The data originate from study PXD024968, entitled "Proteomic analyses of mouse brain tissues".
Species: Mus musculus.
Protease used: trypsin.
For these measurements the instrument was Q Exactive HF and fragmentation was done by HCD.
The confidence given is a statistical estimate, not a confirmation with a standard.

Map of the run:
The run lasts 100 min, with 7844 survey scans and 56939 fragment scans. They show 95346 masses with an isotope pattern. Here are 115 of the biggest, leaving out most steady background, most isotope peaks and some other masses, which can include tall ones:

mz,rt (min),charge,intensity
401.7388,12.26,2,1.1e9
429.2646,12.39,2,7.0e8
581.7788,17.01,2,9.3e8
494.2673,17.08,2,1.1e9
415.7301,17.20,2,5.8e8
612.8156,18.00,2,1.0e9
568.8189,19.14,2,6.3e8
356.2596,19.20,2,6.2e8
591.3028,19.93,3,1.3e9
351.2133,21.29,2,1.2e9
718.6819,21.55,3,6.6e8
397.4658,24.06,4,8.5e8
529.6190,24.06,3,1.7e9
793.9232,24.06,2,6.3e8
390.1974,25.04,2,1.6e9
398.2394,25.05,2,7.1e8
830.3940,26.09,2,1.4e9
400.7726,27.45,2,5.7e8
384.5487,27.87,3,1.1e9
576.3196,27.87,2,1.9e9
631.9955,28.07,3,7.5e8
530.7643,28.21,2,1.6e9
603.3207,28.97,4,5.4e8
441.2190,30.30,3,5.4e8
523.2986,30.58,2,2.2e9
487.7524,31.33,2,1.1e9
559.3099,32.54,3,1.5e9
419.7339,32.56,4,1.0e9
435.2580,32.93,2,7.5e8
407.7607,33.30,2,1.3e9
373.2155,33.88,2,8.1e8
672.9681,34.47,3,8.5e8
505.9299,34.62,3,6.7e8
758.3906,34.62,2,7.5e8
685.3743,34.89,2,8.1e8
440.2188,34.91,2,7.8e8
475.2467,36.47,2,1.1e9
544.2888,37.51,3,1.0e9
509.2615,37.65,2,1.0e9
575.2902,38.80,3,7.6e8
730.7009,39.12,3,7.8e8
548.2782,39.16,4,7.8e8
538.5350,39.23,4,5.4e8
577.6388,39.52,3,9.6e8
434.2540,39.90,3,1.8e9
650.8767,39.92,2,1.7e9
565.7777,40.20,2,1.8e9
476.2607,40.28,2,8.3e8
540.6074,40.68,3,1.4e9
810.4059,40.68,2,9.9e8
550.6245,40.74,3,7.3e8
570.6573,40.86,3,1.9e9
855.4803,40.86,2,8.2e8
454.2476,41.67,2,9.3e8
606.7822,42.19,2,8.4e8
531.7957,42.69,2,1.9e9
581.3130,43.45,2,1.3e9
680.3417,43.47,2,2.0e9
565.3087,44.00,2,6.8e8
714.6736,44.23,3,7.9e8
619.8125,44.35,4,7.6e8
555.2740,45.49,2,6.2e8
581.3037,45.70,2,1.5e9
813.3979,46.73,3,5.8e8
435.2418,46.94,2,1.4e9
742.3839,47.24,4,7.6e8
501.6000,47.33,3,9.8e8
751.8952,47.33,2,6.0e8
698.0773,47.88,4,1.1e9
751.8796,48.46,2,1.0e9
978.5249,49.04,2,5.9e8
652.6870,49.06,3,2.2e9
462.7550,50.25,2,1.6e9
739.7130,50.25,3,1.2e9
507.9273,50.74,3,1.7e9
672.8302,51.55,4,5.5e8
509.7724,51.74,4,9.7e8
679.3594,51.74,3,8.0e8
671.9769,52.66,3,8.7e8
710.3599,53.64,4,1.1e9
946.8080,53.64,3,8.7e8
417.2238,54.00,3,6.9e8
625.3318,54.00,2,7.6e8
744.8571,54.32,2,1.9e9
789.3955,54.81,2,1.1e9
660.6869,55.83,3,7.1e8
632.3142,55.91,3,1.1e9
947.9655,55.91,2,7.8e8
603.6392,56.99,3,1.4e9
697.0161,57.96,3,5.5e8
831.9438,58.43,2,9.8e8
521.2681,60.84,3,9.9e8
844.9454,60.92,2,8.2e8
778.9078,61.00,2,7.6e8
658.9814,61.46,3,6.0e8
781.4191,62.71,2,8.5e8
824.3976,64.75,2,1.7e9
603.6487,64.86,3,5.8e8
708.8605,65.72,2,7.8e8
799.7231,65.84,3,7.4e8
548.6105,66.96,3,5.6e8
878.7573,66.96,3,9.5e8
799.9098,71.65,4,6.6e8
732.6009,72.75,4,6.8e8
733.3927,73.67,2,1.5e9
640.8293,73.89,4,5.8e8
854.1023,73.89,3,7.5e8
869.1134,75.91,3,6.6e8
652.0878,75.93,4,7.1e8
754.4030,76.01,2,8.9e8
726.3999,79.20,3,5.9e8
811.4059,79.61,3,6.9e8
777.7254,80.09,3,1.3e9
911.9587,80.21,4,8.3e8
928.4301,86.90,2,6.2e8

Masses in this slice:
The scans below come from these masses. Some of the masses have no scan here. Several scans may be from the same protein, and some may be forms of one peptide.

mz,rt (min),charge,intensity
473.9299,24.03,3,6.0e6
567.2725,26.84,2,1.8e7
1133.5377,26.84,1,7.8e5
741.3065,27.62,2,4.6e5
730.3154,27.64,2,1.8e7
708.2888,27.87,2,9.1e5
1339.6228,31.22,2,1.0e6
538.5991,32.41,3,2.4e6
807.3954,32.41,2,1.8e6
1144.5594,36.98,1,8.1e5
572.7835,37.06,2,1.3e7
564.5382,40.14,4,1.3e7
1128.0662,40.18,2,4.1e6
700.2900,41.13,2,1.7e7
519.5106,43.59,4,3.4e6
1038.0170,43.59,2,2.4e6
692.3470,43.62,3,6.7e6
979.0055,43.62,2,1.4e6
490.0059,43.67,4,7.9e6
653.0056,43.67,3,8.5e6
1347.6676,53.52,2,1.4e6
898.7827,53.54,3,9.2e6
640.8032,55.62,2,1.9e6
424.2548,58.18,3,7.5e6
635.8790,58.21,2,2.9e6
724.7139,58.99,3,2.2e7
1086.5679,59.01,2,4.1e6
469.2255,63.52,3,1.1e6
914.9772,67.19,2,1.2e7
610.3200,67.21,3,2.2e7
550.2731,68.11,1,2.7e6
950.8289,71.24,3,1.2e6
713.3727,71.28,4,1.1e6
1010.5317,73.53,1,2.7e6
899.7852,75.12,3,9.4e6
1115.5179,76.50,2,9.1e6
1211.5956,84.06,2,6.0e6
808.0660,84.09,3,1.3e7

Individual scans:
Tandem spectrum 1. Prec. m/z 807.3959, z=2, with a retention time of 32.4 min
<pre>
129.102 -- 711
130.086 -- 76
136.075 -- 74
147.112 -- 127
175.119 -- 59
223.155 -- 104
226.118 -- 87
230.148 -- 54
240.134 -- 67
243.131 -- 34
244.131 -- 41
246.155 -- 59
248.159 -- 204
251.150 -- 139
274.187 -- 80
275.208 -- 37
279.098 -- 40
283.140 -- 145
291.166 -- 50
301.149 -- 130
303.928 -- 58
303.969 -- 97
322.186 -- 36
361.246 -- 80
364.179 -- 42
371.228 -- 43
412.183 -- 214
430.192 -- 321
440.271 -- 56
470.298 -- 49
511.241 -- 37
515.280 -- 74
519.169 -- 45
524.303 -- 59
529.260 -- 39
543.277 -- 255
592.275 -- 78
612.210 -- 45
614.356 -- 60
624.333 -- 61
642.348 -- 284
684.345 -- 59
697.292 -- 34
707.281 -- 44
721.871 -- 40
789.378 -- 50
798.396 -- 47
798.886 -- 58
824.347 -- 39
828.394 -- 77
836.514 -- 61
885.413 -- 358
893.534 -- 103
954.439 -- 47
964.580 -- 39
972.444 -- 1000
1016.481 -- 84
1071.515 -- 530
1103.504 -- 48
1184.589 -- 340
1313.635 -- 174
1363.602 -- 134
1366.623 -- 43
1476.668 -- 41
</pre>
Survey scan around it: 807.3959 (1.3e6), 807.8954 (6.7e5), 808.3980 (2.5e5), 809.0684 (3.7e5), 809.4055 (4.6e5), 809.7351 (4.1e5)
Fragment matches: y9 972.44 | y1-H2O 129.10 | y10 1071.52 | y8 885.41 | y11 1184.59 | b4 430.19 | b6 642.35 | b5 543.28 | b4-H2O 412.18 | y2 248.16 | y12 1313.64 | b3-H2O 283.14 | b3 301.15 | y1 147.11 | y3 361.25 | y7 828.39 | y1-NH3 130.09 | a5 515.28 | imm. Y 136.08 | b6-H2O 624.33 | y4 524.30 | y5 684.35 | precursor-NH3^2 798.89 | y2-H2O 230.15 | KELV internal 470.30 | y9-H2O 954.44 | precursor-H2O^2 798.40 | KEL internal 371.23 | b13 1366.62 | DK internal 244.13 | EL internal 243.13
Candidate: GDKELVSGGSC[Carbamidomethyl]YITK
Confidence in the match: 99%
Source protein: Titin (Ttn, A2ASS6)

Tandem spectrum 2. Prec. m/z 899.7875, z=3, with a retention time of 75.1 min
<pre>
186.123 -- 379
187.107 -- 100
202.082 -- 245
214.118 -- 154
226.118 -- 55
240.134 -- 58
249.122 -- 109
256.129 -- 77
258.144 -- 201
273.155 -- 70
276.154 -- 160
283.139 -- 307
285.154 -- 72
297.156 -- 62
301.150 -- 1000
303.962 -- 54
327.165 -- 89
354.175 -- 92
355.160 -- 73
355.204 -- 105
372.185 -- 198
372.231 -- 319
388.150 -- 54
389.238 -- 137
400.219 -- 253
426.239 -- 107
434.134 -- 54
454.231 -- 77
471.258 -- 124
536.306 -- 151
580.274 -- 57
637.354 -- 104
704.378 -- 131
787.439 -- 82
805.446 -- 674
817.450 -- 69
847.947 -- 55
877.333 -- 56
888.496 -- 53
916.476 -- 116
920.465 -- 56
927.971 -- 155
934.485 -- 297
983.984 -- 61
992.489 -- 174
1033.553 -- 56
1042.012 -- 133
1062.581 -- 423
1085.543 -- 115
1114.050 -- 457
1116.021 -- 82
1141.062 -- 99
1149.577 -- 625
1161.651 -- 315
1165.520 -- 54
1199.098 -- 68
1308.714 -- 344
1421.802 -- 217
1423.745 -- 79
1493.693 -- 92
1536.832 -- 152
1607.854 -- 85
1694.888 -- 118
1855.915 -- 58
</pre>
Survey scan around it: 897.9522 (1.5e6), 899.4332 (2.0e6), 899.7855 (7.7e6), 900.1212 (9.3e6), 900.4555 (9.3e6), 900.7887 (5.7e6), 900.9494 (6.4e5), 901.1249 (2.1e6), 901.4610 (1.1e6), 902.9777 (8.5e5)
Fragment matches: b3 301.15 | y7 805.45 | y21^2 1149.58 | y20^2 1114.05 | y9 1062.58 | NV-CO internal 186.12 | y11 1308.71 | y10 1161.65 | b3-H2O 283.14 | y8 934.49 | b4 400.22 | SN internal 202.08 | y12 1421.80 | y2-H2O 258.14 | SNVA internal 372.19 | y17^2 992.49 | y2 276.15 | y16^2 927.97 | NV internal 214.12 | y13 1536.83 | y4 536.31 | y3 389.24 | y18^2 1042.01 | b5 471.26 | y15 1694.89 | y8-H2O 916.48 | y19^2 1085.54 | TF internal 249.12 | y5 637.35 | b2 187.11 | y21-NH3^2 1141.06 | y14 1607.85 | y7-H2O 787.44 | b5-NH3 454.23 | NVA internal 285.15 | a3 273.16 | y22^2 1199.10 | y17-NH3^2 983.98 | y15^2 847.95 | C[Carbamidomethyl]SAD internal 434.13
Candidate: VSNVAGSVEC[Carbamidomethyl]SADLFVKEPATFIEK
Confidence in the match: 99%
Source protein: Titin (Ttn, A2ASS6)

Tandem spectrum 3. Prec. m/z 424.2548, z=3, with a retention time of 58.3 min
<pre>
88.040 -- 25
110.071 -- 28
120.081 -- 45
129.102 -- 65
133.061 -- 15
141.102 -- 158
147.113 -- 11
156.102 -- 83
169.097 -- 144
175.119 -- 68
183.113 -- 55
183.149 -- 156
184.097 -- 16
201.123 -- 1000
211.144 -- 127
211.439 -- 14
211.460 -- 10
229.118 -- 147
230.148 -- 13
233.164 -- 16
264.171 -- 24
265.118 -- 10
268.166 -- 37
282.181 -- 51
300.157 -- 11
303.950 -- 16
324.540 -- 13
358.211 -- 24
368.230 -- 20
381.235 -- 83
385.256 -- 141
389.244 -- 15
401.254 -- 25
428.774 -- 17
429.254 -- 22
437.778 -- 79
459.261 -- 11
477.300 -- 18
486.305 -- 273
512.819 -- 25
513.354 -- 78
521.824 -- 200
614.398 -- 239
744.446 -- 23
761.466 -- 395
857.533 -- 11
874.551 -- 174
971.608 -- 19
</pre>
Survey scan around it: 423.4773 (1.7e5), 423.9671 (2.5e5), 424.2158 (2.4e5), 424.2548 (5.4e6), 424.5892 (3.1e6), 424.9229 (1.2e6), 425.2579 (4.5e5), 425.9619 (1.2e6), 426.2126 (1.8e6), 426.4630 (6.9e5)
Fragment matches: a2 201.12 | y6 761.47 | y8^2 486.31 | y5 614.40 | y9^2 521.82 | y7 874.55 | AP-CO internal 141.10 | PL-CO internal 183.15 | b2 229.12 | AP internal 169.10 | y3 385.26 | PL internal 211.14 | y6^2 381.24 | y7^2 437.78 | y4 513.35 | y1 175.12 | IAP internal 282.18 | imm. F 120.08 | a1 88.04 | y9-H2O^2 512.82 | PLF internal 358.21 | y6-NH3 744.45 | y3-NH3 368.23 | y8 971.61 | y8-H2O^2 477.30 | y7-H2O^2 428.77 | y8^3 324.54 | TK internal 230.15 | b3 300.16 | PLFT internal 459.26
Candidate: DIAPLFTKPLR
Confidence in the match: 99%
Source protein: Titin (Ttn, A2ASS6)

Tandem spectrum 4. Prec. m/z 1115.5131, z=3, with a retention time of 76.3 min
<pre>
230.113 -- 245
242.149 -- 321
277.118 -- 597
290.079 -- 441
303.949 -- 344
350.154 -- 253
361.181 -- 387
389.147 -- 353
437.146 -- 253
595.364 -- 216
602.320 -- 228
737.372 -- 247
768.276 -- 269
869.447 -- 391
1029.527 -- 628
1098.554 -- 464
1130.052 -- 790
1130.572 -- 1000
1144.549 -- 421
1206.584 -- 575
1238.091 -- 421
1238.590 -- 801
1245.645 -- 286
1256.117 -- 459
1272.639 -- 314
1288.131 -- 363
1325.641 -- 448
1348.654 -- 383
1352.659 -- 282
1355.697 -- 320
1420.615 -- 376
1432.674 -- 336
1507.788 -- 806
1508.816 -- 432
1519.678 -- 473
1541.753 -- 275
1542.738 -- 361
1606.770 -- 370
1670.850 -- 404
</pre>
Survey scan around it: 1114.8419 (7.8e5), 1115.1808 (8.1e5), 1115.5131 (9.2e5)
Fragment matches: y21^2 M+1 1238.59 | y19^2 1130.05 | y9 1029.53 | y21^2 1238.09 | y10 1144.55 | y3 361.18 | C[Carbamidomethyl]EV internal 389.15 | y11 1272.64 | b6 768.28 | b3 350.15 | FEC[Carbamidomethyl] internal 437.15 | y5 602.32
Candidate: AMFEC[Carbamidomethyl]EVSEPDITVQWM[Oxidation]KDGQELQIADR picked at isotope +3
Confidence in the match: 75%
Runners-up: AMFEC[Carbamidomethyl]EVSEPDITVQW[Oxidation]MKDGQELQIADR picked at isotope +3 (10%); AMFEC[Carbamidomethyl]EVSEP[Oxidation]DITVQWMKDGQELQIADR picked at isotope +3 (5%)
Source protein: Titin (Ttn, A2ASS6)

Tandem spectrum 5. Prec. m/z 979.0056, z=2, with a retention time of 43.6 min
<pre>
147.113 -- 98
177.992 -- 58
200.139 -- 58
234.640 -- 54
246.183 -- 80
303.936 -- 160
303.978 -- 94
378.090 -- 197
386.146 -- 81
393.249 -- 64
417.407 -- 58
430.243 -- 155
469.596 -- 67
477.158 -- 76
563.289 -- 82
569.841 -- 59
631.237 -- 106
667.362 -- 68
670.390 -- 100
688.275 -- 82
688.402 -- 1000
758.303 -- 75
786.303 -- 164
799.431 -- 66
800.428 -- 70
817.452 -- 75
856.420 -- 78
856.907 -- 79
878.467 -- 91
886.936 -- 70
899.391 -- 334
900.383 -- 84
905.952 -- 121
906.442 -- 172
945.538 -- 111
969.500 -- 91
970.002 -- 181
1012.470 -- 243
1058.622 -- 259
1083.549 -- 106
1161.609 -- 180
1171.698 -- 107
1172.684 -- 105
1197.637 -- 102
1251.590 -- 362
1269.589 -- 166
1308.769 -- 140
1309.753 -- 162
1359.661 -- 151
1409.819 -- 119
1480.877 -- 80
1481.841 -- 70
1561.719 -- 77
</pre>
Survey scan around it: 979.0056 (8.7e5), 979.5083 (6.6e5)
Fragment matches: y6 688.40 | b11-H2O 1251.59 | b8 899.39 | y9 1058.62 | b9 1012.47 | b3 378.09 | precursor-H2O^2 970.00 | b7 786.30 | y11 1308.77 | b16^2 905.95 | y12 1409.82 | y8 945.54 | y10 1171.70 | b6-H2O 631.24 | y6-H2O 670.39 | y1 147.11 | y2 246.18 | b15^2 856.42 | b4 477.16 | a7 758.30 | y7 817.45 | y7-H2O 799.43 | y3 393.25
Candidate: C[Carbamidomethyl]GC[Carbamidomethyl]VATHLLKEPPTFVK
Confidence in the match: 99%
Source protein: Titin (Ttn, A2ASS6)

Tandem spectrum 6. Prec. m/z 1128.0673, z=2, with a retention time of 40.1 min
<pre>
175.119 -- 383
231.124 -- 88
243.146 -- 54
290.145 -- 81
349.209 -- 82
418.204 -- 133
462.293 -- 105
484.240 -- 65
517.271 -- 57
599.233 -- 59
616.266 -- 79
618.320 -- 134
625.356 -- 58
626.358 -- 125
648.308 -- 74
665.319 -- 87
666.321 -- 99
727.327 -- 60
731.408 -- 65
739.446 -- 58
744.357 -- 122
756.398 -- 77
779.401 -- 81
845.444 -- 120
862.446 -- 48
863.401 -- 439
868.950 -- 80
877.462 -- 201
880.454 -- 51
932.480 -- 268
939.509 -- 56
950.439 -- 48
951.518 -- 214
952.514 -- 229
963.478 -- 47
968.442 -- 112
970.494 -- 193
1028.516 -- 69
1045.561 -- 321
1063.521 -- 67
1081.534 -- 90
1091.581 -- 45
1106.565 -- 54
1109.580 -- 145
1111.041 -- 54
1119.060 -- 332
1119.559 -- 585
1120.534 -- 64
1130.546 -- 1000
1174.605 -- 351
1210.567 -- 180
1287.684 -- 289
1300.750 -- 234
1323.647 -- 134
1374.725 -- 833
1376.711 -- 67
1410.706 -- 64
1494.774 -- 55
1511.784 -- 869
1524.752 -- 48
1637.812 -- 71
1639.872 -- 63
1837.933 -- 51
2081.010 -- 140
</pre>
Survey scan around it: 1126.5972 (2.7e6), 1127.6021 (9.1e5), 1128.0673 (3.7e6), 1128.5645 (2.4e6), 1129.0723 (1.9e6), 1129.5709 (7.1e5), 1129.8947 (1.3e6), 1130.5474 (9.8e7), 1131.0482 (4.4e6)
Fragment matches: y13 1511.78 | y12 1374.73 | precursor-NH3^2 1119.56 | b8-H2O 863.40 | y1 175.12 | y10 1174.61 | precursor-H2O^2 1119.06 | y9 1045.56 | y11 1287.68 | y8 932.48 | y15^2 877.46 | y17^2 970.49 | b11 1210.57 | b19 2081.01 | y5 618.32 | b12 1323.65 | y3 418.20 | b7 744.36 | y7 845.44 | b9 968.44 | b10 1081.53 | y2 290.15 | y15-NH3^2 868.95 | b6 616.27 | y13^2 756.40 | b15 1637.81 | b10-H2O 1063.52 | y6 731.41 | y14 1639.87 | b7-NH3 727.33 | b6-NH3 599.23 | y4 517.27 | y13-NH3 1494.77 | NK internal 243.15 | b17 1837.93 | b9-H2O 950.44
Candidate: VTDADNKHSLELSNLTVQDR
Confidence in the match: 99%
Source protein: Titin (Ttn, A2ASS6)

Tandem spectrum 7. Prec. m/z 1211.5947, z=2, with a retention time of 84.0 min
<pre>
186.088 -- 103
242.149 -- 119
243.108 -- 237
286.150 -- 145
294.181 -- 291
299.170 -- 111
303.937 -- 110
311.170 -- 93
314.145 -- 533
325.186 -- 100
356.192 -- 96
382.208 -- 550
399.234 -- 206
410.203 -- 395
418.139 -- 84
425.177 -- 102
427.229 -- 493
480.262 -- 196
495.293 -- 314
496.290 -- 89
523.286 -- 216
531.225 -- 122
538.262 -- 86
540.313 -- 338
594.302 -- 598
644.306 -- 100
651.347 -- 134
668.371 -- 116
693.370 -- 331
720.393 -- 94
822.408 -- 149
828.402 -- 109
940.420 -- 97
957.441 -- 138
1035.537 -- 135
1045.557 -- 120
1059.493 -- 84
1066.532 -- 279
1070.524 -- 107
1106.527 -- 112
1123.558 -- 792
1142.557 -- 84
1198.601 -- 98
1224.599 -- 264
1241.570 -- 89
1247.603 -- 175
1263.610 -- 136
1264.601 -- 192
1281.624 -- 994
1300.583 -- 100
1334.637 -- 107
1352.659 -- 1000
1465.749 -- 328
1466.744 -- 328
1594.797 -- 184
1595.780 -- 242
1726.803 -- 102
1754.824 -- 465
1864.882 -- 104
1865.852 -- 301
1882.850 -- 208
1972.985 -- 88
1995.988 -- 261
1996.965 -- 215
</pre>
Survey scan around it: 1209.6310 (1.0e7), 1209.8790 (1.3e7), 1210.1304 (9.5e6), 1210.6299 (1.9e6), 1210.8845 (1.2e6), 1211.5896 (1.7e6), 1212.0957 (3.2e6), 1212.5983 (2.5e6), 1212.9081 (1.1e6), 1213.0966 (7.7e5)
Fragment matches: y12 1352.66 | y11 1281.62 | y9 1123.56 | y4 594.30 | b4 314.15 | b5 427.23 | y15 1754.82 | b5-NH3 410.20 | b6 540.31 | y5 693.37 | y13 M+1 1466.74 | y13 1465.75 | y16-NH3 1865.85 | y2 294.18 | y8 1066.53 | y10 1224.60 | b3 243.11 | b6-NH3 523.29 | a5 399.23 | y3 480.26 | y11-NH3 1264.60 | y14 1594.80 | y6 822.41 | a4 286.15 | b9 957.44 | y11-H2O 1263.61 | b7-NH3 651.35 | LQC[Carbamidomethyl]E internal 531.23 | LQ internal 242.15 | b7 668.37 | y9-NH3 1106.53 | NAL internal 299.17 | b8 828.40 | y12-H2O 1334.64 | b10 1070.52 | y16-H2O 1864.88 | AN internal 186.09 | b12 1198.60 | b9-NH3 940.42 | QC[Carbamidomethyl]E internal 418.14
Candidate: GANALLQC[Carbamidomethyl]EIAGTGPFEVNWFK
Confidence in the match: 99%
Source protein: Titin (Ttn, A2ASS6)

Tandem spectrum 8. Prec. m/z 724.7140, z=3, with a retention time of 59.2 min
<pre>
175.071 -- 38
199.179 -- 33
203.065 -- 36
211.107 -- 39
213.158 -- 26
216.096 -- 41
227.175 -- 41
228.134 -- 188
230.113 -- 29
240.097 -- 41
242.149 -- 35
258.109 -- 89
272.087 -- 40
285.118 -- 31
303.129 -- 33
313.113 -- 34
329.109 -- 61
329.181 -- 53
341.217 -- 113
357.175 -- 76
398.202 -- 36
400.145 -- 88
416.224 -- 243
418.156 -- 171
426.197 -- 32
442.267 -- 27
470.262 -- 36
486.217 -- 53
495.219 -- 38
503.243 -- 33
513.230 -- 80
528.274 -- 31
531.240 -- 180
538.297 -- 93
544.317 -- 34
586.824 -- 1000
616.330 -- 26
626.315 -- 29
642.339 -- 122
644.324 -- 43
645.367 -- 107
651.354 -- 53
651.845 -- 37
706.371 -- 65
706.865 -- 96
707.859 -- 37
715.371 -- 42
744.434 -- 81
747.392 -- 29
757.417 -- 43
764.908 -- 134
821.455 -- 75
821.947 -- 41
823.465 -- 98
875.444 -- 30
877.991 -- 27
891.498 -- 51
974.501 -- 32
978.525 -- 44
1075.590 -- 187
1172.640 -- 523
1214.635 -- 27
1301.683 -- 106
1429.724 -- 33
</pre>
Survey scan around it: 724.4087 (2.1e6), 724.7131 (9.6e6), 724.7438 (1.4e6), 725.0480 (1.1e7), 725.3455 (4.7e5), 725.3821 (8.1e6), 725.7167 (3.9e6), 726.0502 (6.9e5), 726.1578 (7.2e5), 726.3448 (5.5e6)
Fragment matches: y11^2 586.82 | y11 1172.64 | y4 416.22 | VQ internal 228.13 | y10 1075.59 | b6 531.24 | b5 418.16 | y14^2 764.91 | y12-H2O^2 642.34 | IVQ internal 341.22 | y6 645.37 | y12 1301.68 | y13-NH3^2 706.87 | y10^2 538.30 | QE internal 258.11 | b5-H2O 400.15 | y7 744.43 | b6-H2O 513.23 | VQE internal 357.18 | y15^2 821.46 | y13-H2O^2 706.37 | b4-H2O 329.11 | SGAL internal 329.18 | y8 891.50 | y9 978.53 | b7 644.32 | y13^2 715.37 | QE-H2O internal 240.10 | SGA internal 216.10 | LI internal 227.18 | b3-H2O 272.09 | a2 175.07 | b2 203.07 | IVQE internal 470.26 | GAL internal 242.15 | y5 544.32 | LI-CO internal 199.18 | a6 503.24 | SSGA internal 303.13 | QE-CO internal 230.11 | b7-H2O 626.32 | y16^2 877.99 | a7 616.33 | IV internal 213.16
Candidate: DSSGALIVQEPPSFVTKPGSR
Confidence in the match: 99%
Source protein: Titin (Ttn, A2ASS6)

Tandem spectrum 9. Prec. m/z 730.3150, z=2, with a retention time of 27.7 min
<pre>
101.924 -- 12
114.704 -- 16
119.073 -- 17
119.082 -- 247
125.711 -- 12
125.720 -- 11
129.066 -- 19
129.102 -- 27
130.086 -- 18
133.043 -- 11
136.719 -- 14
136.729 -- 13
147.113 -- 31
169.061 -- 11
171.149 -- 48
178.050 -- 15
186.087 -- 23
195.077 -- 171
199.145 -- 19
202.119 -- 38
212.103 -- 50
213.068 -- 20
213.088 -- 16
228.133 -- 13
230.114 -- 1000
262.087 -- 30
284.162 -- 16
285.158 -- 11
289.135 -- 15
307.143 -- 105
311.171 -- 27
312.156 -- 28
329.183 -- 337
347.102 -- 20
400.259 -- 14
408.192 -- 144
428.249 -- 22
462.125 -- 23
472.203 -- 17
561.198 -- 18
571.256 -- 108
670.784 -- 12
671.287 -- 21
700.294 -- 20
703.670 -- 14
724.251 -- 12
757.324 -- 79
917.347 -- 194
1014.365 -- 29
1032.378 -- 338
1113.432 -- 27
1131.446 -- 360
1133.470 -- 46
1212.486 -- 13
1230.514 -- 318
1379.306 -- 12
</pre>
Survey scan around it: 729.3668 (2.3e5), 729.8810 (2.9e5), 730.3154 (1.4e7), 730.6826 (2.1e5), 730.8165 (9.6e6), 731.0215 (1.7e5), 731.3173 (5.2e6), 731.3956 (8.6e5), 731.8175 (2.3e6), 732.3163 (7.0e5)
Fragment matches: b2 230.11 | y9 1131.45 | y8 1032.38 | b3 329.18 | y10 1230.51 | y7 917.35 | y3 408.19 | y4 571.26 | y2 307.14 | y6 757.32 | b2-H2O 212.10 | VV-CO internal 171.15 | a2 202.12 | y1 147.11 | TC[Carbamidomethyl] internal 262.09 | y8-H2O 1014.37 | b3-NH3 312.16 | y9-H2O 1113.43 | b3-H2O 311.17 | y1-H2O 129.10 | b4 428.25 | C[Carbamidomethyl]GE internal 347.10 | y5 700.29 | VV internal 199.15 | y1-NH3 130.09 | b2-NH3 213.09 | y2-H2O 289.14 | a4 400.26 | QV internal 228.13 | y11-H2O^2 670.78 | imm. C(cam) 133.04
Candidate: TQVVDC[Carbamidomethyl]GEYTC[Carbamidomethyl]K
Confidence in the match: 99%
Source protein: Titin (Ttn, A2ASS6)

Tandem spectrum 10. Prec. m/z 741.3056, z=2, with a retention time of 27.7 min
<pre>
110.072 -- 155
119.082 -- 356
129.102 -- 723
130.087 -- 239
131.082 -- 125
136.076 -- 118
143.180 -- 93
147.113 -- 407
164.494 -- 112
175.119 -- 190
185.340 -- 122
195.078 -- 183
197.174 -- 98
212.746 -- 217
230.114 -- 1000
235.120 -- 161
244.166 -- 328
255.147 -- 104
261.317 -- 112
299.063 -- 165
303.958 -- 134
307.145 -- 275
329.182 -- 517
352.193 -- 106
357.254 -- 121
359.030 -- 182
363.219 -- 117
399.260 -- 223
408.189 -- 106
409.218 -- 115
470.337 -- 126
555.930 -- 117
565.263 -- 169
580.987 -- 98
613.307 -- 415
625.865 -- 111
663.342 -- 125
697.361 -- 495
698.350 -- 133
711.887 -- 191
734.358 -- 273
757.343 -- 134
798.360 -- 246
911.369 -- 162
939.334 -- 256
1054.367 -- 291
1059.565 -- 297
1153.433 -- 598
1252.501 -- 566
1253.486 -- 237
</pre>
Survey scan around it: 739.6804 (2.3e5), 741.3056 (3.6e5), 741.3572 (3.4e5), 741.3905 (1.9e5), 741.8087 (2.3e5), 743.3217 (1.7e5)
Compared with scan 9, this peptide measures about 21.98 Da heavier. Shared peaks include scan 9's b2, b3, y1, y2 and y3. Moved by the same mass: scan 9's y7 to 939.33, y8 to 1054.37, y9 to 1153.43, y10 to 1252.50.
Fragment matches: b2 230.11 | y1-H2O 129.10 | y9 1153.43 | y10 1252.50 | b3 329.18 | y1 147.11 | y8 1054.37 | y2 307.15 | y7 939.33 | y1-NH3 130.09 | imm. Y 136.08 | y3 408.19
Candidate: TQVVDC[Carbamidomethyl]GEYTC[Carbamidomethyl]K + a sodium ion in place of a proton (+21.982 Da) (site open)
Confidence in the match: 90%
Source protein: Titin (Ttn, A2ASS6)

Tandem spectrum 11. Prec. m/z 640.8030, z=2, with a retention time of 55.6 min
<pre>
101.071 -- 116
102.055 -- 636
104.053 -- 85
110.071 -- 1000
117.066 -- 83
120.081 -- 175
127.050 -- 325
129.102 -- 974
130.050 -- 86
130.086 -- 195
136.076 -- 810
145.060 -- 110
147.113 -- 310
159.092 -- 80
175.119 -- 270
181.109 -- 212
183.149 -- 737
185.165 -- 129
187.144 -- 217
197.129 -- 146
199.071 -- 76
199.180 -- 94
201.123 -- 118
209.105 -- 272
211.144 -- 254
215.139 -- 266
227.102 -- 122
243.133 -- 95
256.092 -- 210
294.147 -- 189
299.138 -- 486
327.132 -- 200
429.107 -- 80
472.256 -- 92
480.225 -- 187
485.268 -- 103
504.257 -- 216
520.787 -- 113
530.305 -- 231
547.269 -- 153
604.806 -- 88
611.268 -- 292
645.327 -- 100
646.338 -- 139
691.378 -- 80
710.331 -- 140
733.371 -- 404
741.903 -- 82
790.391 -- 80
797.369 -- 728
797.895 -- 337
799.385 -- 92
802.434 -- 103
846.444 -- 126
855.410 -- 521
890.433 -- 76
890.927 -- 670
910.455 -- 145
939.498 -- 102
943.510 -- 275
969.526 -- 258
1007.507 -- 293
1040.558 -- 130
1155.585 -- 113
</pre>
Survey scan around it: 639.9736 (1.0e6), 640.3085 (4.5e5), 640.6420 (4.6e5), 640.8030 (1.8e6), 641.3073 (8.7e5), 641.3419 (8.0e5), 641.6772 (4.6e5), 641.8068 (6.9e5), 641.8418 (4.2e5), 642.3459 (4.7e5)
Fragment matches: y1-H2O 129.10 | y6 797.37 | imm. E 102.06 | y6-CH4SO 733.37 | b2-H2O 127.05 | y1 147.11 | y8 1007.51 | y4 611.27 | y8-CH4SO 943.51 | y8^2 504.26 | b3-H2O 256.09 | y1-NH3 130.09 | y2 294.15 | y3 480.23 | y4-CH4SO 547.27 | y7 910.46 | y5 710.33 | y5-CH4SO 646.34 | b2 145.06 | y8-CH4SO^2 472.26 | imm. M 104.05 | a2 117.07 | imm. W 159.09
Candidate: GSEPISVMWM[Oxidation]K
Confidence in the match: 99%
Source protein: Titin (Ttn, A2ASS6)

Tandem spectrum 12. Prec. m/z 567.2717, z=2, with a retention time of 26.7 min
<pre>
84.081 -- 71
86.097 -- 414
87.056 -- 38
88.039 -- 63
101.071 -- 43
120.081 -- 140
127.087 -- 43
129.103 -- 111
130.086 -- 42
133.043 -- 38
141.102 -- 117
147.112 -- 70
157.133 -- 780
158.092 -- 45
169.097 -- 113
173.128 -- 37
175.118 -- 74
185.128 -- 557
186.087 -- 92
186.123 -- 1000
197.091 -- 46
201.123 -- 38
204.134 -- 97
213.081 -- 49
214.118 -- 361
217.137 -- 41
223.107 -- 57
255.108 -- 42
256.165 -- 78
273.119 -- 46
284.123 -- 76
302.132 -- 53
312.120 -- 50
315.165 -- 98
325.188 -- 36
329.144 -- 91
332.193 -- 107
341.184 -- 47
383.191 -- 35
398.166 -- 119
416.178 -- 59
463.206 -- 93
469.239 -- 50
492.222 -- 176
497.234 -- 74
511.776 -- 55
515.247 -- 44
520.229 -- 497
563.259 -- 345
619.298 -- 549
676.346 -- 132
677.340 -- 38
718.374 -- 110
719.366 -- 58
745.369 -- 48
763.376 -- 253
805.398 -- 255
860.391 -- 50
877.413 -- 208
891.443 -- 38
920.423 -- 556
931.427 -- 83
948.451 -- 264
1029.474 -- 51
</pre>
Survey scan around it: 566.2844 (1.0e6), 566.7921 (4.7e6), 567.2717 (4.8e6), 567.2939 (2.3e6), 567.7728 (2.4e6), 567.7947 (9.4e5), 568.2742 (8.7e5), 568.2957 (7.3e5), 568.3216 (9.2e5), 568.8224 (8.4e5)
Fragment matches: a2 186.12 | y9 920.42 | y6 619.30 | y5 520.23 | b2 214.12 | y8 805.40 | b4-H2O 398.17 | y7 718.37 | y4 463.21 | GGA internal 186.09 | b3 329.14 | VVG internal 256.17 | VDS-H2O internal 284.12 | b5-H2O 497.23 | y1 175.12 | imm. D 88.04 | b4 416.18 | VDS internal 302.13 | b3-NH3 312.12 | b2-NH3 197.09 | y1-NH3 158.09 | b5 515.25 | a1 87.06 | imm. C(cam) 133.04
Candidate: NVDSVVGGAC[Carbamidomethyl]R
Confidence in the match: 99%
Source protein: Titin (Ttn, A2ASS6)

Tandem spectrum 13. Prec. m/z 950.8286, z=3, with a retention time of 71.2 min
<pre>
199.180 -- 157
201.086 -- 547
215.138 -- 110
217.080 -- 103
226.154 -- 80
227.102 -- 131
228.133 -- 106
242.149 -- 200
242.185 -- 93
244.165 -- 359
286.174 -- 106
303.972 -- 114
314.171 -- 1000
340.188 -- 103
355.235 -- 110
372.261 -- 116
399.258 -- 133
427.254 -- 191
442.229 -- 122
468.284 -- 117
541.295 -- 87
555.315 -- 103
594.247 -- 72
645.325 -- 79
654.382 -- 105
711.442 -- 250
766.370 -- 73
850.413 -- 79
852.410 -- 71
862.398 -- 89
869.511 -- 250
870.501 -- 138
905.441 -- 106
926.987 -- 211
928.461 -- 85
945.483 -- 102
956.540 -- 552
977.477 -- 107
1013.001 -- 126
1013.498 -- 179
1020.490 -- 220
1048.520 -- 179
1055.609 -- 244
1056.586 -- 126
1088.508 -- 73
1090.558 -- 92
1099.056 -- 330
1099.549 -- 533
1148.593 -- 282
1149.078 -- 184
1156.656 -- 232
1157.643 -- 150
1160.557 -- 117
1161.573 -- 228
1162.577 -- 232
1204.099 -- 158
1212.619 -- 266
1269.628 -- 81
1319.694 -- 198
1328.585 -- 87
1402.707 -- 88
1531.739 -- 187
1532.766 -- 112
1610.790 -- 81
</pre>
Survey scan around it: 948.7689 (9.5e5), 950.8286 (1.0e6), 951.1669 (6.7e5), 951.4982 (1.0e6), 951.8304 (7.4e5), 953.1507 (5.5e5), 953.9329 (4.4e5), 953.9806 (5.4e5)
Fragment matches: b3 314.17 | y9 956.54 | b2 201.09 | b11-H2O 1099.55 | y2 244.17 | y21^2 1099.06 | y22^2 1148.59 | y23^2 1212.62 | y8 869.51 | y6 711.44 | y10 1055.61 | y11 1156.66 | b10 1020.49 | IQ internal 242.15 | b4 427.25 | b15 1531.74 | y19^2 M+1 1013.50 | y20^2 1048.52 | y23-NH3^2 1204.10 | a4 399.26 | PE internal 227.10 | y19^2 1013.00 | PELK internal 468.28 | y3 372.26 | y3-NH3 355.24 | TL internal 215.14 | QV internal 228.13 | a3 286.17 | b6 654.38 | b5 555.32 | PEL internal 340.19 | LK internal 242.19 | y21-NH3^2 1090.56 | b14 1402.71 | y2-H2O 226.15
Candidate: AELIQVTAGDPATLEYTVSGTPELKPK plus a sodium ion in place of a proton (+21.982 Da), site not determined
Confidence in the match: 90%
Source protein: Titin (Ttn, A2ASS6)

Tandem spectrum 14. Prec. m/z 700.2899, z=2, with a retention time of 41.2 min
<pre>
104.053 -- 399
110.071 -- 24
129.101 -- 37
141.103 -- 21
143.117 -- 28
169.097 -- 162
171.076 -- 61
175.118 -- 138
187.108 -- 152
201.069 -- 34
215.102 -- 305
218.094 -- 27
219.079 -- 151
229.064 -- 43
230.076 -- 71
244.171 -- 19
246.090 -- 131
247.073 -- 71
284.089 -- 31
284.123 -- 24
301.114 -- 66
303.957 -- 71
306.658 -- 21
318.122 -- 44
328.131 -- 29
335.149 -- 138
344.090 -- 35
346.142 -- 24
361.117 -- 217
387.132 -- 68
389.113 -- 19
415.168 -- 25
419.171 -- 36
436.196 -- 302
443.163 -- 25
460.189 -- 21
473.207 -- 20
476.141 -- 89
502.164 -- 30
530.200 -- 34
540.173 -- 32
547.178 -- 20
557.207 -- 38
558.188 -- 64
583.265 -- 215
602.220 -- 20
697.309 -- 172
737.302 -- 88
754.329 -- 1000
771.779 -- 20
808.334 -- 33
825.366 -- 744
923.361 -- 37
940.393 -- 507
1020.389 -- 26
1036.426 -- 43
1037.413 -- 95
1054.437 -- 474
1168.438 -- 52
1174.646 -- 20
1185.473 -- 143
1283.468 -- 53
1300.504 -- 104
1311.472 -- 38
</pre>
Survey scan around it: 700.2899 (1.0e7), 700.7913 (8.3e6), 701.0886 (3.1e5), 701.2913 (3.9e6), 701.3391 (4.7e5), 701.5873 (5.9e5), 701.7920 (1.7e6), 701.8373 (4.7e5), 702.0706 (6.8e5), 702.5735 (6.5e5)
Fragment matches: y6 754.33 | y7 825.37 | y8 940.39 | y9 1054.44 | imm. M 104.05 | b2 215.10 | y3 436.20 | DMN internal 361.12 | y4 583.27 | y5 697.31 | a2 187.11 | DM-CO internal 219.08 | y10 1185.47 | y1 175.12 | y2 335.15 | MN internal 246.09 | y11 1300.50 | y9-NH3 1037.41 | DMND internal 476.14 | y6-NH3 737.30 | ND internal 230.08 | DM internal 247.07 | NDA internal 301.11 | b5-NH3 558.19 | y11-NH3 1283.47 | y2-NH3 318.12 | y9-H2O 1036.43 | b5-H2O 557.21 | y8-NH3 923.36 | y3-NH3 419.17 | y7-NH3 808.33 | b3-H2O 328.13 | MN-CO internal 218.09 | b4-NH3 443.16 | b3 346.14 | b4 460.19
Candidate: VDMNDAGNFTC[Carbamidomethyl]R
Confidence in the match: 99%
Source protein: Titin (Ttn, A2ASS6)

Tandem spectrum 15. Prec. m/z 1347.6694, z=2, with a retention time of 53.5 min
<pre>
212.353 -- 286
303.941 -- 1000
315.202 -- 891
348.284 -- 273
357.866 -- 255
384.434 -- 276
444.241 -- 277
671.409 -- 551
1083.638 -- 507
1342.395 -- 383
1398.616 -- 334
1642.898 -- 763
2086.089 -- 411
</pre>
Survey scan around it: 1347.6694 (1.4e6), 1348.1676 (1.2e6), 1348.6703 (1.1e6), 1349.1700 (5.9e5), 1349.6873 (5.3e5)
Fragment matches: y3 315.20 | y16 1642.90 | y6 671.41 | y10 1083.64 | y4 444.24
Candidate: YTC[Carbamidomethyl]LAENEAGSQTSVGELIVKEPAK
Confidence in the match: 90%
Source protein: Titin (Ttn, A2ASS6)

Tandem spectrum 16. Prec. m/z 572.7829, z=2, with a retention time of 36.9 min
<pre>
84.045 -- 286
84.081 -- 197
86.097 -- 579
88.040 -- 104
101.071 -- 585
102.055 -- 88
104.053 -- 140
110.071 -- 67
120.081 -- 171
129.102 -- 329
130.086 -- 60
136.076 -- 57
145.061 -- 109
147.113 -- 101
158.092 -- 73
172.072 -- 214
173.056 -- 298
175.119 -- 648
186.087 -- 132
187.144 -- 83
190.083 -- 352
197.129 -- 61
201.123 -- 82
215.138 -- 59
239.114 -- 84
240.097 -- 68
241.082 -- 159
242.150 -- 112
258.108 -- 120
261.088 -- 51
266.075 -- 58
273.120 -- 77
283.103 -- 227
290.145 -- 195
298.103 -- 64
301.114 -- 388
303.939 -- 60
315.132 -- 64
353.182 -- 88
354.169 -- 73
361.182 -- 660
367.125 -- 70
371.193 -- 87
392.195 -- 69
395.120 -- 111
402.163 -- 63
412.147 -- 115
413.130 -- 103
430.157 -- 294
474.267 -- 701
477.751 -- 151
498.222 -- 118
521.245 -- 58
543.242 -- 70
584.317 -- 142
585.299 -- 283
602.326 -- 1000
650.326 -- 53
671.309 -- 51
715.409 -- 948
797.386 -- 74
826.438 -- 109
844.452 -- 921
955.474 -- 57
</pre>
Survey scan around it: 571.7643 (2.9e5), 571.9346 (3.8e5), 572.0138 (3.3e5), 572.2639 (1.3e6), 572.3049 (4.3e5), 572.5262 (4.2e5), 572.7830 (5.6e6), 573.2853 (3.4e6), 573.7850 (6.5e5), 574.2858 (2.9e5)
Fragment matches: y5 602.33 | y6 715.41 | y7 844.45 | y4 474.27 | y3 361.18 | y1 175.12 | imm. Q 101.07 | imm. L/I 86.10 | b3 301.11 | b2 173.06 | b4 430.16 | imm. E-H2O 84.05 | y5-NH3 585.30 | b3-H2O 283.10 | y2 290.15 | y8-H2O^2 477.75 | y5-H2O 584.32 | GQ internal 186.09 | QE internal 258.11 | b4-H2O 412.15 | LQ internal 242.15 | y7-H2O 826.44 | a2 145.06 | a1 88.04 | b4-NH3 413.13 | imm. E 102.06 | QEL-H2O internal 353.18 | QEL internal 371.19 | a3 273.12 | y1-NH3 158.09 | b5 543.24 | QE-H2O internal 240.10 | GQE internal 315.13 | a4 402.16
Candidate: DGQELQIADR
Confidence in the match: 99%
Source protein: Titin (Ttn, A2ASS6)

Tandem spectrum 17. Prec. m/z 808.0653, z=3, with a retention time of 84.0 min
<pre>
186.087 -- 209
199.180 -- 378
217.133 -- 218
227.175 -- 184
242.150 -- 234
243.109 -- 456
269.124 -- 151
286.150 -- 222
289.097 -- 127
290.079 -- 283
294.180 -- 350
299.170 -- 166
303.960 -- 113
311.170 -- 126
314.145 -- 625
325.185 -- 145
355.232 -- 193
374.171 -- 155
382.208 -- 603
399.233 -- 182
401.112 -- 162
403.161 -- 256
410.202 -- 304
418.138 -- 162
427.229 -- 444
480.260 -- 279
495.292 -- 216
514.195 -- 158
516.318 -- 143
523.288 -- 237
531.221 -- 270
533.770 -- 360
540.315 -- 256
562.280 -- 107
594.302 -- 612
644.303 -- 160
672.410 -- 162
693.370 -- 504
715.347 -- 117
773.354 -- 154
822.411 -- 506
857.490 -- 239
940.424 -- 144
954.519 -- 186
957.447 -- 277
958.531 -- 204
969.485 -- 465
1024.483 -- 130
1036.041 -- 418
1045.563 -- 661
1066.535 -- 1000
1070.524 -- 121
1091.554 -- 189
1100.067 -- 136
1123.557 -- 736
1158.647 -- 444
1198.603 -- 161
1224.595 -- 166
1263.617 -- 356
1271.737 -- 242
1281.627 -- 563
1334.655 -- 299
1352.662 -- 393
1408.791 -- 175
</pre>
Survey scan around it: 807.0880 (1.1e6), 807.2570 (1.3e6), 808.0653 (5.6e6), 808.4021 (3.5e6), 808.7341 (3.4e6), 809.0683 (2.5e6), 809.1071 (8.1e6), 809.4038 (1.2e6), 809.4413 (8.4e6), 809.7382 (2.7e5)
The same neutral mass as scan 7, in a different charge state and at about the same time. Shared peaks include scan 7's y4, y5, y6, y8, y9, y10, y11 and y12.
Fragment matches: y8 1066.54 | y9 1123.56 | b4 314.15 | y4 594.30 | y11 1281.63 | y6 822.41 | y5 693.37 | y7 969.49 | b3 243.11 | b5 427.23 | y12 1352.66 | LL-CO internal 199.18 | y8^2 533.77 | y11-H2O 1263.62 | y2 294.18 | b5-NH3 410.20 | y12-H2O 1334.66 | C[Carbamidomethyl]E internal 290.08 | y3 480.26 | b9 957.45 | LQC[Carbamidomethyl]E internal 531.22 | b6 540.32 | b6-NH3 523.29 | LQ internal 242.15 | a4 286.15 | AN internal 186.09 | LLQ internal 355.23 | LL internal 227.18 | a5 399.23 | y10 1224.60 | NAL internal 299.17 | QC[Carbamidomethyl]E internal 418.14 | PFE internal 374.17 | b9-NH3 940.42 | QC[Carbamidomethyl] internal 289.10 | b10 1070.52 | y9^2 562.28
Candidate: GANALLQC[Carbamidomethyl]EIAGTGPFEVNWFK
Confidence in the match: 99%
Source protein: Titin (Ttn, A2ASS6)

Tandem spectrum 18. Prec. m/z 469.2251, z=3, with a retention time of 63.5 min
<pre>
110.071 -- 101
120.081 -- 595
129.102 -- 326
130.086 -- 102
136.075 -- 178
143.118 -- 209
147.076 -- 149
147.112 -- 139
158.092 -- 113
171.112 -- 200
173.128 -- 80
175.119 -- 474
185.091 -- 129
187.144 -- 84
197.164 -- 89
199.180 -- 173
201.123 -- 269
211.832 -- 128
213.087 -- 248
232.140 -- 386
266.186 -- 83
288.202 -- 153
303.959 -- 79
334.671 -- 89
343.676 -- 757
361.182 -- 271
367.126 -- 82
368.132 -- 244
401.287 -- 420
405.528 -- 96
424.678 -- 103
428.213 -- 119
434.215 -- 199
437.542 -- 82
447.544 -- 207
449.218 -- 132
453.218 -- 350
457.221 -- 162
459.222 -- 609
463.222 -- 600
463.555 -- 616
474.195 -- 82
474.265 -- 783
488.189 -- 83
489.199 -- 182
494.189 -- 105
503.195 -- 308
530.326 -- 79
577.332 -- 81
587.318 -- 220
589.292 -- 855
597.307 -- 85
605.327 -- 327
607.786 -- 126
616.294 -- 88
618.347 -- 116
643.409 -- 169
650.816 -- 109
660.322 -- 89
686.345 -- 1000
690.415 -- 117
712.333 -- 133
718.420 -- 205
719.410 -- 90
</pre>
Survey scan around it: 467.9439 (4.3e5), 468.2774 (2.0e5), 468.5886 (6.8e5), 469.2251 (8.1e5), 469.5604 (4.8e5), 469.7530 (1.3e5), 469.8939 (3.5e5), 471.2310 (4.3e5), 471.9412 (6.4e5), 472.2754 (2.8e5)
Fragment matches: -
Candidate: unknown

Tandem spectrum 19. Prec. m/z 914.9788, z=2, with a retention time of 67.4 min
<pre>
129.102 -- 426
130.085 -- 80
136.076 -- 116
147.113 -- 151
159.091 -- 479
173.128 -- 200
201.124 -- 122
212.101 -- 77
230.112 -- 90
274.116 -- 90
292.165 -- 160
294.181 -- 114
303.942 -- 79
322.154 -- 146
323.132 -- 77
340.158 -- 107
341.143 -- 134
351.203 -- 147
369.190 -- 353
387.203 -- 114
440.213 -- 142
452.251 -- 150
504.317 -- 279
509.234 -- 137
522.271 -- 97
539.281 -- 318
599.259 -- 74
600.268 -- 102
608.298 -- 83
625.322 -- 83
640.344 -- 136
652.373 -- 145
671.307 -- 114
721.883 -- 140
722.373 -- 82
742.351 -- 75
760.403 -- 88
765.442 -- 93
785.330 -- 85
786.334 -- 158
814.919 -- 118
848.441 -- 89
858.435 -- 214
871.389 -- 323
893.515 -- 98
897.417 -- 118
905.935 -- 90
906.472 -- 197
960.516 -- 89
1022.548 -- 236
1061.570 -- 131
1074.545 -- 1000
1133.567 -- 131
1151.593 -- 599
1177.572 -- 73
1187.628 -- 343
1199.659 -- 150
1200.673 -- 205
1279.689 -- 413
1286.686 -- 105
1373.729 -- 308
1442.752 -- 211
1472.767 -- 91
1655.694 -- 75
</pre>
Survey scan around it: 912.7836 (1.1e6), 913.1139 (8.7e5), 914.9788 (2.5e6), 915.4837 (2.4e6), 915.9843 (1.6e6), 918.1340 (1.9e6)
Fragment matches: y10 1151.59 | imm. W 159.09 | y1-H2O 129.10 | y11 1279.69 | b3-H2O 369.19 | y5 539.28 | y9 1022.55 | y14^2 858.44 | y12 1442.75 | a2 173.13 | precursor-NH3^2 906.47 | YK internal 292.17 | y1 147.11 | y4 452.25 | y3 351.20 | y6 652.37 | y12^2 721.88 | y11^2 640.34 | b2 201.12 | y13^2 814.92 | imm. Y 136.08 | y2 294.18 | b3 387.20 | y8 893.52 | y7 765.44 | y1-NH3 130.09
Candidate: ISWYKEEQLLSTGFK
Confidence in the match: 99%
Source protein: Titin (Ttn, A2ASS6)

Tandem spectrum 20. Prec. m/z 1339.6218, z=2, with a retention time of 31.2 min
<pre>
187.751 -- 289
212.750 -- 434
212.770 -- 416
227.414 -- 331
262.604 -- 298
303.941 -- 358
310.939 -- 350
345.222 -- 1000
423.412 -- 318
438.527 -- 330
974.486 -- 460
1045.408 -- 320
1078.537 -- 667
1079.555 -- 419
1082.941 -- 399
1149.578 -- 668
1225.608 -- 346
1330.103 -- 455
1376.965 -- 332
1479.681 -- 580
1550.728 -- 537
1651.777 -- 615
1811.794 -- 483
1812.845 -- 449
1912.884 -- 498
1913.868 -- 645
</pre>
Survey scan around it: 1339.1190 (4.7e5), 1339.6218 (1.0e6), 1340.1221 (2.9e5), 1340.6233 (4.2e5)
Fragment matches: y3 345.22 | y13 1149.58 | y12 1078.54 | y18 1651.78 | y16 1479.68 | y17 1550.73 | y19 1811.79 | precursor-H2O^2 1330.10
Candidate: LKDSGTYTC[Carbamidomethyl]TASNEAGSSSSSAAVAVR picked at isotope +1
Confidence in the match: 90%
Source protein: Titin (Ttn, A2ASS6)

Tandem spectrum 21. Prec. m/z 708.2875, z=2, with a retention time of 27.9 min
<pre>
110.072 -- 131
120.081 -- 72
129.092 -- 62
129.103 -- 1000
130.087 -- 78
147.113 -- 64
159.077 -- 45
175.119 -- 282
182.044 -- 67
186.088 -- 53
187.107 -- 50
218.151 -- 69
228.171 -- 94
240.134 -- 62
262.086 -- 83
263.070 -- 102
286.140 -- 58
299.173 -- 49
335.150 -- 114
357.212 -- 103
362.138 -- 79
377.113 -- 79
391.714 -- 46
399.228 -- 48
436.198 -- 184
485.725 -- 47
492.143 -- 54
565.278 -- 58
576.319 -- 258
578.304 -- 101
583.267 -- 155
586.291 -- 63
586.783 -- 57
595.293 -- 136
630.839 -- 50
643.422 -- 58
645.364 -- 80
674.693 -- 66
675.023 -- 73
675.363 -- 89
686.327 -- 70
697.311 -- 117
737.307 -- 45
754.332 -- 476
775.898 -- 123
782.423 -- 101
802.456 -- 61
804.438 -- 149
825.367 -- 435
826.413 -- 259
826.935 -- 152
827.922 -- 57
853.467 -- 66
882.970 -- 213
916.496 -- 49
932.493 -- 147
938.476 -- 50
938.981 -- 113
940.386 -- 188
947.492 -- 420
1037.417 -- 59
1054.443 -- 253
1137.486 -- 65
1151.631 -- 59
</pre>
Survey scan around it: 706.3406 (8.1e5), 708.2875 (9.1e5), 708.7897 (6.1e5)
Relative to scan 14, the neutral mass is about 16.00 Da heavier. Recurring here: that scan's y1, y2, y3, y4, y5, y6, y7 and y9. Shifted by that mass: scan 14's b3 to 362.14.
Fragment matches: y6 754.33 | y7 825.37 | y1 175.12 | y9 1054.44 | y3 436.20 | y4 583.27 | y5 697.31 | y2 335.15 | b3 362.14 | DM[Oxidation]N internal 377.11 | imm. F 120.08 | y9-NH3 1037.42 | DM[Oxidation]ND internal 492.14 | a2 187.11 | y6-NH3 737.31
Candidate: VDM[Oxidation]NDAGNFTC[Carbamidomethyl]R
Confidence in the match: 99%
Source protein: Titin (Ttn, A2ASS6)

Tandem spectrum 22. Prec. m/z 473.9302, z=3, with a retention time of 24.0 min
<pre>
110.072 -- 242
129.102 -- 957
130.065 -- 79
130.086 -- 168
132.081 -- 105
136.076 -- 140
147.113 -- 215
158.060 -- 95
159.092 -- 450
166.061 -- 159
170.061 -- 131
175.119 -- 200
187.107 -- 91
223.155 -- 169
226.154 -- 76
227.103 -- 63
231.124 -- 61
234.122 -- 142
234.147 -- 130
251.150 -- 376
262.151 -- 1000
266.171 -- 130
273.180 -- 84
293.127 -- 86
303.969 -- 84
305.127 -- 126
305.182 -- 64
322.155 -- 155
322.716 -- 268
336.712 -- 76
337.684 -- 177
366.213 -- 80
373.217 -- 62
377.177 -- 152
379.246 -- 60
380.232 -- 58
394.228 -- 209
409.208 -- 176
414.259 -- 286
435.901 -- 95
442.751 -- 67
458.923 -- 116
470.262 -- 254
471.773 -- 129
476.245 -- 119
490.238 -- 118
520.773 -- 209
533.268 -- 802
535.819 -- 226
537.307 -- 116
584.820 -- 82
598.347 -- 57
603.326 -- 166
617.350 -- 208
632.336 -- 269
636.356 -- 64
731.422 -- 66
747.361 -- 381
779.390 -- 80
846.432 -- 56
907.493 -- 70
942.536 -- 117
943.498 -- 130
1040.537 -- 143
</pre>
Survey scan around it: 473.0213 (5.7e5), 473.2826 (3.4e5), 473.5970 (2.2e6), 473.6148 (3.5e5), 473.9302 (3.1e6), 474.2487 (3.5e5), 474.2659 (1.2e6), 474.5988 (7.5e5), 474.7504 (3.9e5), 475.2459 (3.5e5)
Fragment matches: y1-H2O 129.10 | imm. W 159.09 | y8^2 414.26 | y10^2 535.82 | y1 147.11 | y11^2 617.35 | y1-NH3 130.09 | a2 322.16 | imm. Y 136.08 | y2 234.15 | y9^2 471.77 | y9 942.54 | b10-H2O^2 584.82 | y3 305.18
Candidate: WYKDGRPLVASK
Confidence in the match: 99%
Source protein: Titin (Ttn, A2ASS6)
Likely co-fragmented peptide: LHKPPVDVGVDSR/3 at m/z 473.60, with y1 175.12 | b2 251.15 | y2 262.15 | y3 377.18 | b3 379.25 | y4 476.25 | y5 533.27 | y6 632.34 | y7 747.36 | y8 846.43 | y10 1040.54

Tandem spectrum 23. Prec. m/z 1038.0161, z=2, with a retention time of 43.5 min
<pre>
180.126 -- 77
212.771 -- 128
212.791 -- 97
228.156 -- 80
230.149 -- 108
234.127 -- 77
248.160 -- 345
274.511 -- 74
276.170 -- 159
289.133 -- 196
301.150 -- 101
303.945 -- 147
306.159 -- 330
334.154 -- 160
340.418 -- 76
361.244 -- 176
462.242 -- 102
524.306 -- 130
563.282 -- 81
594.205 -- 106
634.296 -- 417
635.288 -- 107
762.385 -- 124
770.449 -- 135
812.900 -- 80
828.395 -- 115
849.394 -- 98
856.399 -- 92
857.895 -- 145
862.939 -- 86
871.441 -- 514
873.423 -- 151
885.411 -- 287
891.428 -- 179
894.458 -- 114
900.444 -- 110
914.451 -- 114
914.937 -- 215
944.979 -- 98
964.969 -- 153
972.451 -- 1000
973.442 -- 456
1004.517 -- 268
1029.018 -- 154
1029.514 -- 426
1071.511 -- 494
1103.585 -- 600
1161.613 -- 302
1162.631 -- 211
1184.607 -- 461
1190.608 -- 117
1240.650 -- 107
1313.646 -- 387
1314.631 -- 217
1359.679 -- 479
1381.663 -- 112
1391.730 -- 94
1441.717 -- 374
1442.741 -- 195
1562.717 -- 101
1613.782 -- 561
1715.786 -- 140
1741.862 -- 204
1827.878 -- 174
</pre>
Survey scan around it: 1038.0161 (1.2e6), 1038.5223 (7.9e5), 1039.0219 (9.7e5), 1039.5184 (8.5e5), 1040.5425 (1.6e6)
Against scan 1, this peptide measures about 461.24 Da heavier. The peaks in common include scan 1's y3, y4, y7, y8, y9, y10, y11 and y12. Moved by the same mass: that scan's b3 to 762.39 (b6 here), b4 to 891.43 (b7 here), b5 to 1004.52 (b8 here), b6 to 1103.59 (b9 here), b13 to 1827.88 (b16 here).
Fragment matches: y9 972.45 | b9 1103.59 | y15 1613.78 | y16^2 871.44 | y10 1071.51 | y11 1184.61 | precursor-NH3^2 1029.51 | b5 634.30 | y12 1313.65 | y13 1441.72 | y2 248.16 | a2 306.16 | y8 885.41 | b8 1004.52 | y16 1741.86 | b7 891.43 | y3 361.24 | b16 1827.88 | b2 334.15 | FK internal 276.17 | precursor-H2O^2 1029.02 | b17^2 964.97 | b7-H2O 873.42 | b15^2 857.90 | y4 524.31 | b6 762.39 | b10 1190.61 | y7 828.40 | b16^2 914.45 | y2-H2O 230.15 | b3 462.24 | KGD internal 301.15 | y17^2 944.98 | b15-NH3^2 849.39 | y16-NH3^2 862.94
Candidate: WFKGDKELVSGGSC[Carbamidomethyl]YITK
Confidence in the match: 99%
Source protein: Titin (Ttn, A2ASS6)

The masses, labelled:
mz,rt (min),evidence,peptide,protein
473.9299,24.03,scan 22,WYKDGRPLVASK,Ttn
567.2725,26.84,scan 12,NVDSVVGGAC[Carbamidomethyl]R,Ttn
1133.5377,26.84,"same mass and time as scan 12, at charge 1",NVDSVVGGAC[Carbamidomethyl]R,Ttn
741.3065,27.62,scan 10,"TQVVDC[Carbamidomethyl]GEYTC[Carbamidomethyl]K, carrying a sodium ion in place of a proton (+21.982 Da) at an undetermined site",Ttn
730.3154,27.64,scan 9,TQVVDC[Carbamidomethyl]GEYTC[Carbamidomethyl]K,Ttn
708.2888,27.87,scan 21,VDM[Oxidation]NDAGNFTC[Carbamidomethyl]R,Ttn
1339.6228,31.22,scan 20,LKDSGTYTC[Carbamidomethyl]TASNEAGSSSSSAAVAVR picked at isotope +1,Ttn
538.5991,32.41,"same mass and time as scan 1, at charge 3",GDKELVSGGSC[Carbamidomethyl]YITK,Ttn
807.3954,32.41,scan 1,GDKELVSGGSC[Carbamidomethyl]YITK,Ttn
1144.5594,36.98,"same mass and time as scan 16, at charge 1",DGQELQIADR,Ttn
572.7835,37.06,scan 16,DGQELQIADR,Ttn
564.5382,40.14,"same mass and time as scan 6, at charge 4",VTDADNKHSLELSNLTVQDR,Ttn
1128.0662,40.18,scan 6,VTDADNKHSLELSNLTVQDR,Ttn
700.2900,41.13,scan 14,VDMNDAGNFTC[Carbamidomethyl]R,Ttn
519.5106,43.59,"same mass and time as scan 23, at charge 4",WFKGDKELVSGGSC[Carbamidomethyl]YITK,Ttn
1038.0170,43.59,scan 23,WFKGDKELVSGGSC[Carbamidomethyl]YITK,Ttn
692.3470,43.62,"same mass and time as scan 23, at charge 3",WFKGDKELVSGGSC[Carbamidomethyl]YITK,Ttn
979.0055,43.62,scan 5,C[Carbamidomethyl]GC[Carbamidomethyl]VATHLLKEPPTFVK,Ttn
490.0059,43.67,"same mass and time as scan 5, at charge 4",C[Carbamidomethyl]GC[Carbamidomethyl]VATHLLKEPPTFVK,Ttn
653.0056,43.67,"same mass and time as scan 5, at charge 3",C[Carbamidomethyl]GC[Carbamidomethyl]VATHLLKEPPTFVK,Ttn
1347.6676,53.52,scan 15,YTC[Carbamidomethyl]LAENEAGSQTSVGELIVKEPAK,Ttn
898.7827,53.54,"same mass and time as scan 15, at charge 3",YTC[Carbamidomethyl]LAENEAGSQTSVGELIVKEPAK,Ttn
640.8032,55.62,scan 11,GSEPISVMWM[Oxidation]K,Ttn
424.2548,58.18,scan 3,DIAPLFTKPLR,Ttn
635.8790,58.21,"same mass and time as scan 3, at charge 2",DIAPLFTKPLR,Ttn
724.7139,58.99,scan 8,DSSGALIVQEPPSFVTKPGSR,Ttn
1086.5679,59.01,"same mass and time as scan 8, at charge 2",DSSGALIVQEPPSFVTKPGSR,Ttn
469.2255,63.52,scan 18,not assigned,-
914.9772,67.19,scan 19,ISWYKEEQLLSTGFK,Ttn
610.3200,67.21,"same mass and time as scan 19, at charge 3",ISWYKEEQLLSTGFK,Ttn
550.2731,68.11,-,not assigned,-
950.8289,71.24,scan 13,AELIQVTAGDPATLEYTVSGTPELKPK + a sodium ion in place of a proton (+21.982 Da) (site open),Ttn
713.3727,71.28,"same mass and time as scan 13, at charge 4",AELIQVTAGDPATLEYTVSGTPELKPK + a sodium ion in place of a proton (+21.982 Da) (site open),Ttn
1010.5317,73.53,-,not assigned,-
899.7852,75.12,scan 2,VSNVAGSVEC[Carbamidomethyl]SADLFVKEPATFIEK,Ttn
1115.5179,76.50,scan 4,AMFEC[Carbamidomethyl]EVSEPDITVQWM[Oxidation]KDGQELQIADR picked at isotope +3 (site uncertain),Ttn
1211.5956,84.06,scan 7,GANALLQC[Carbamidomethyl]EIAGTGPFEVNWFK,Ttn
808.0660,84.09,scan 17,GANALLQC[Carbamidomethyl]EIAGTGPFEVNWFK,Ttn

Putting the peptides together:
- Scans 1, 2, 3, 4, 5, 6, 7, 8, 9, 10, 11, 12, 13, 14, 15, 16, 17, 19, 20, 21, 22 and 23: 19 peptides of Titin (Ttn, A2ASS6). These scans cover residues 3081-3108, 3276-3290, 4406-4417, 4487-4506, 4596-4622, 4733-4754, 4800-4816, 4837-4847, 4882-4906, 4911-4949, 4998-5019, 5063-5074, 5083-5103, 5127-5144 and 5168-5192 of its 35213 residues.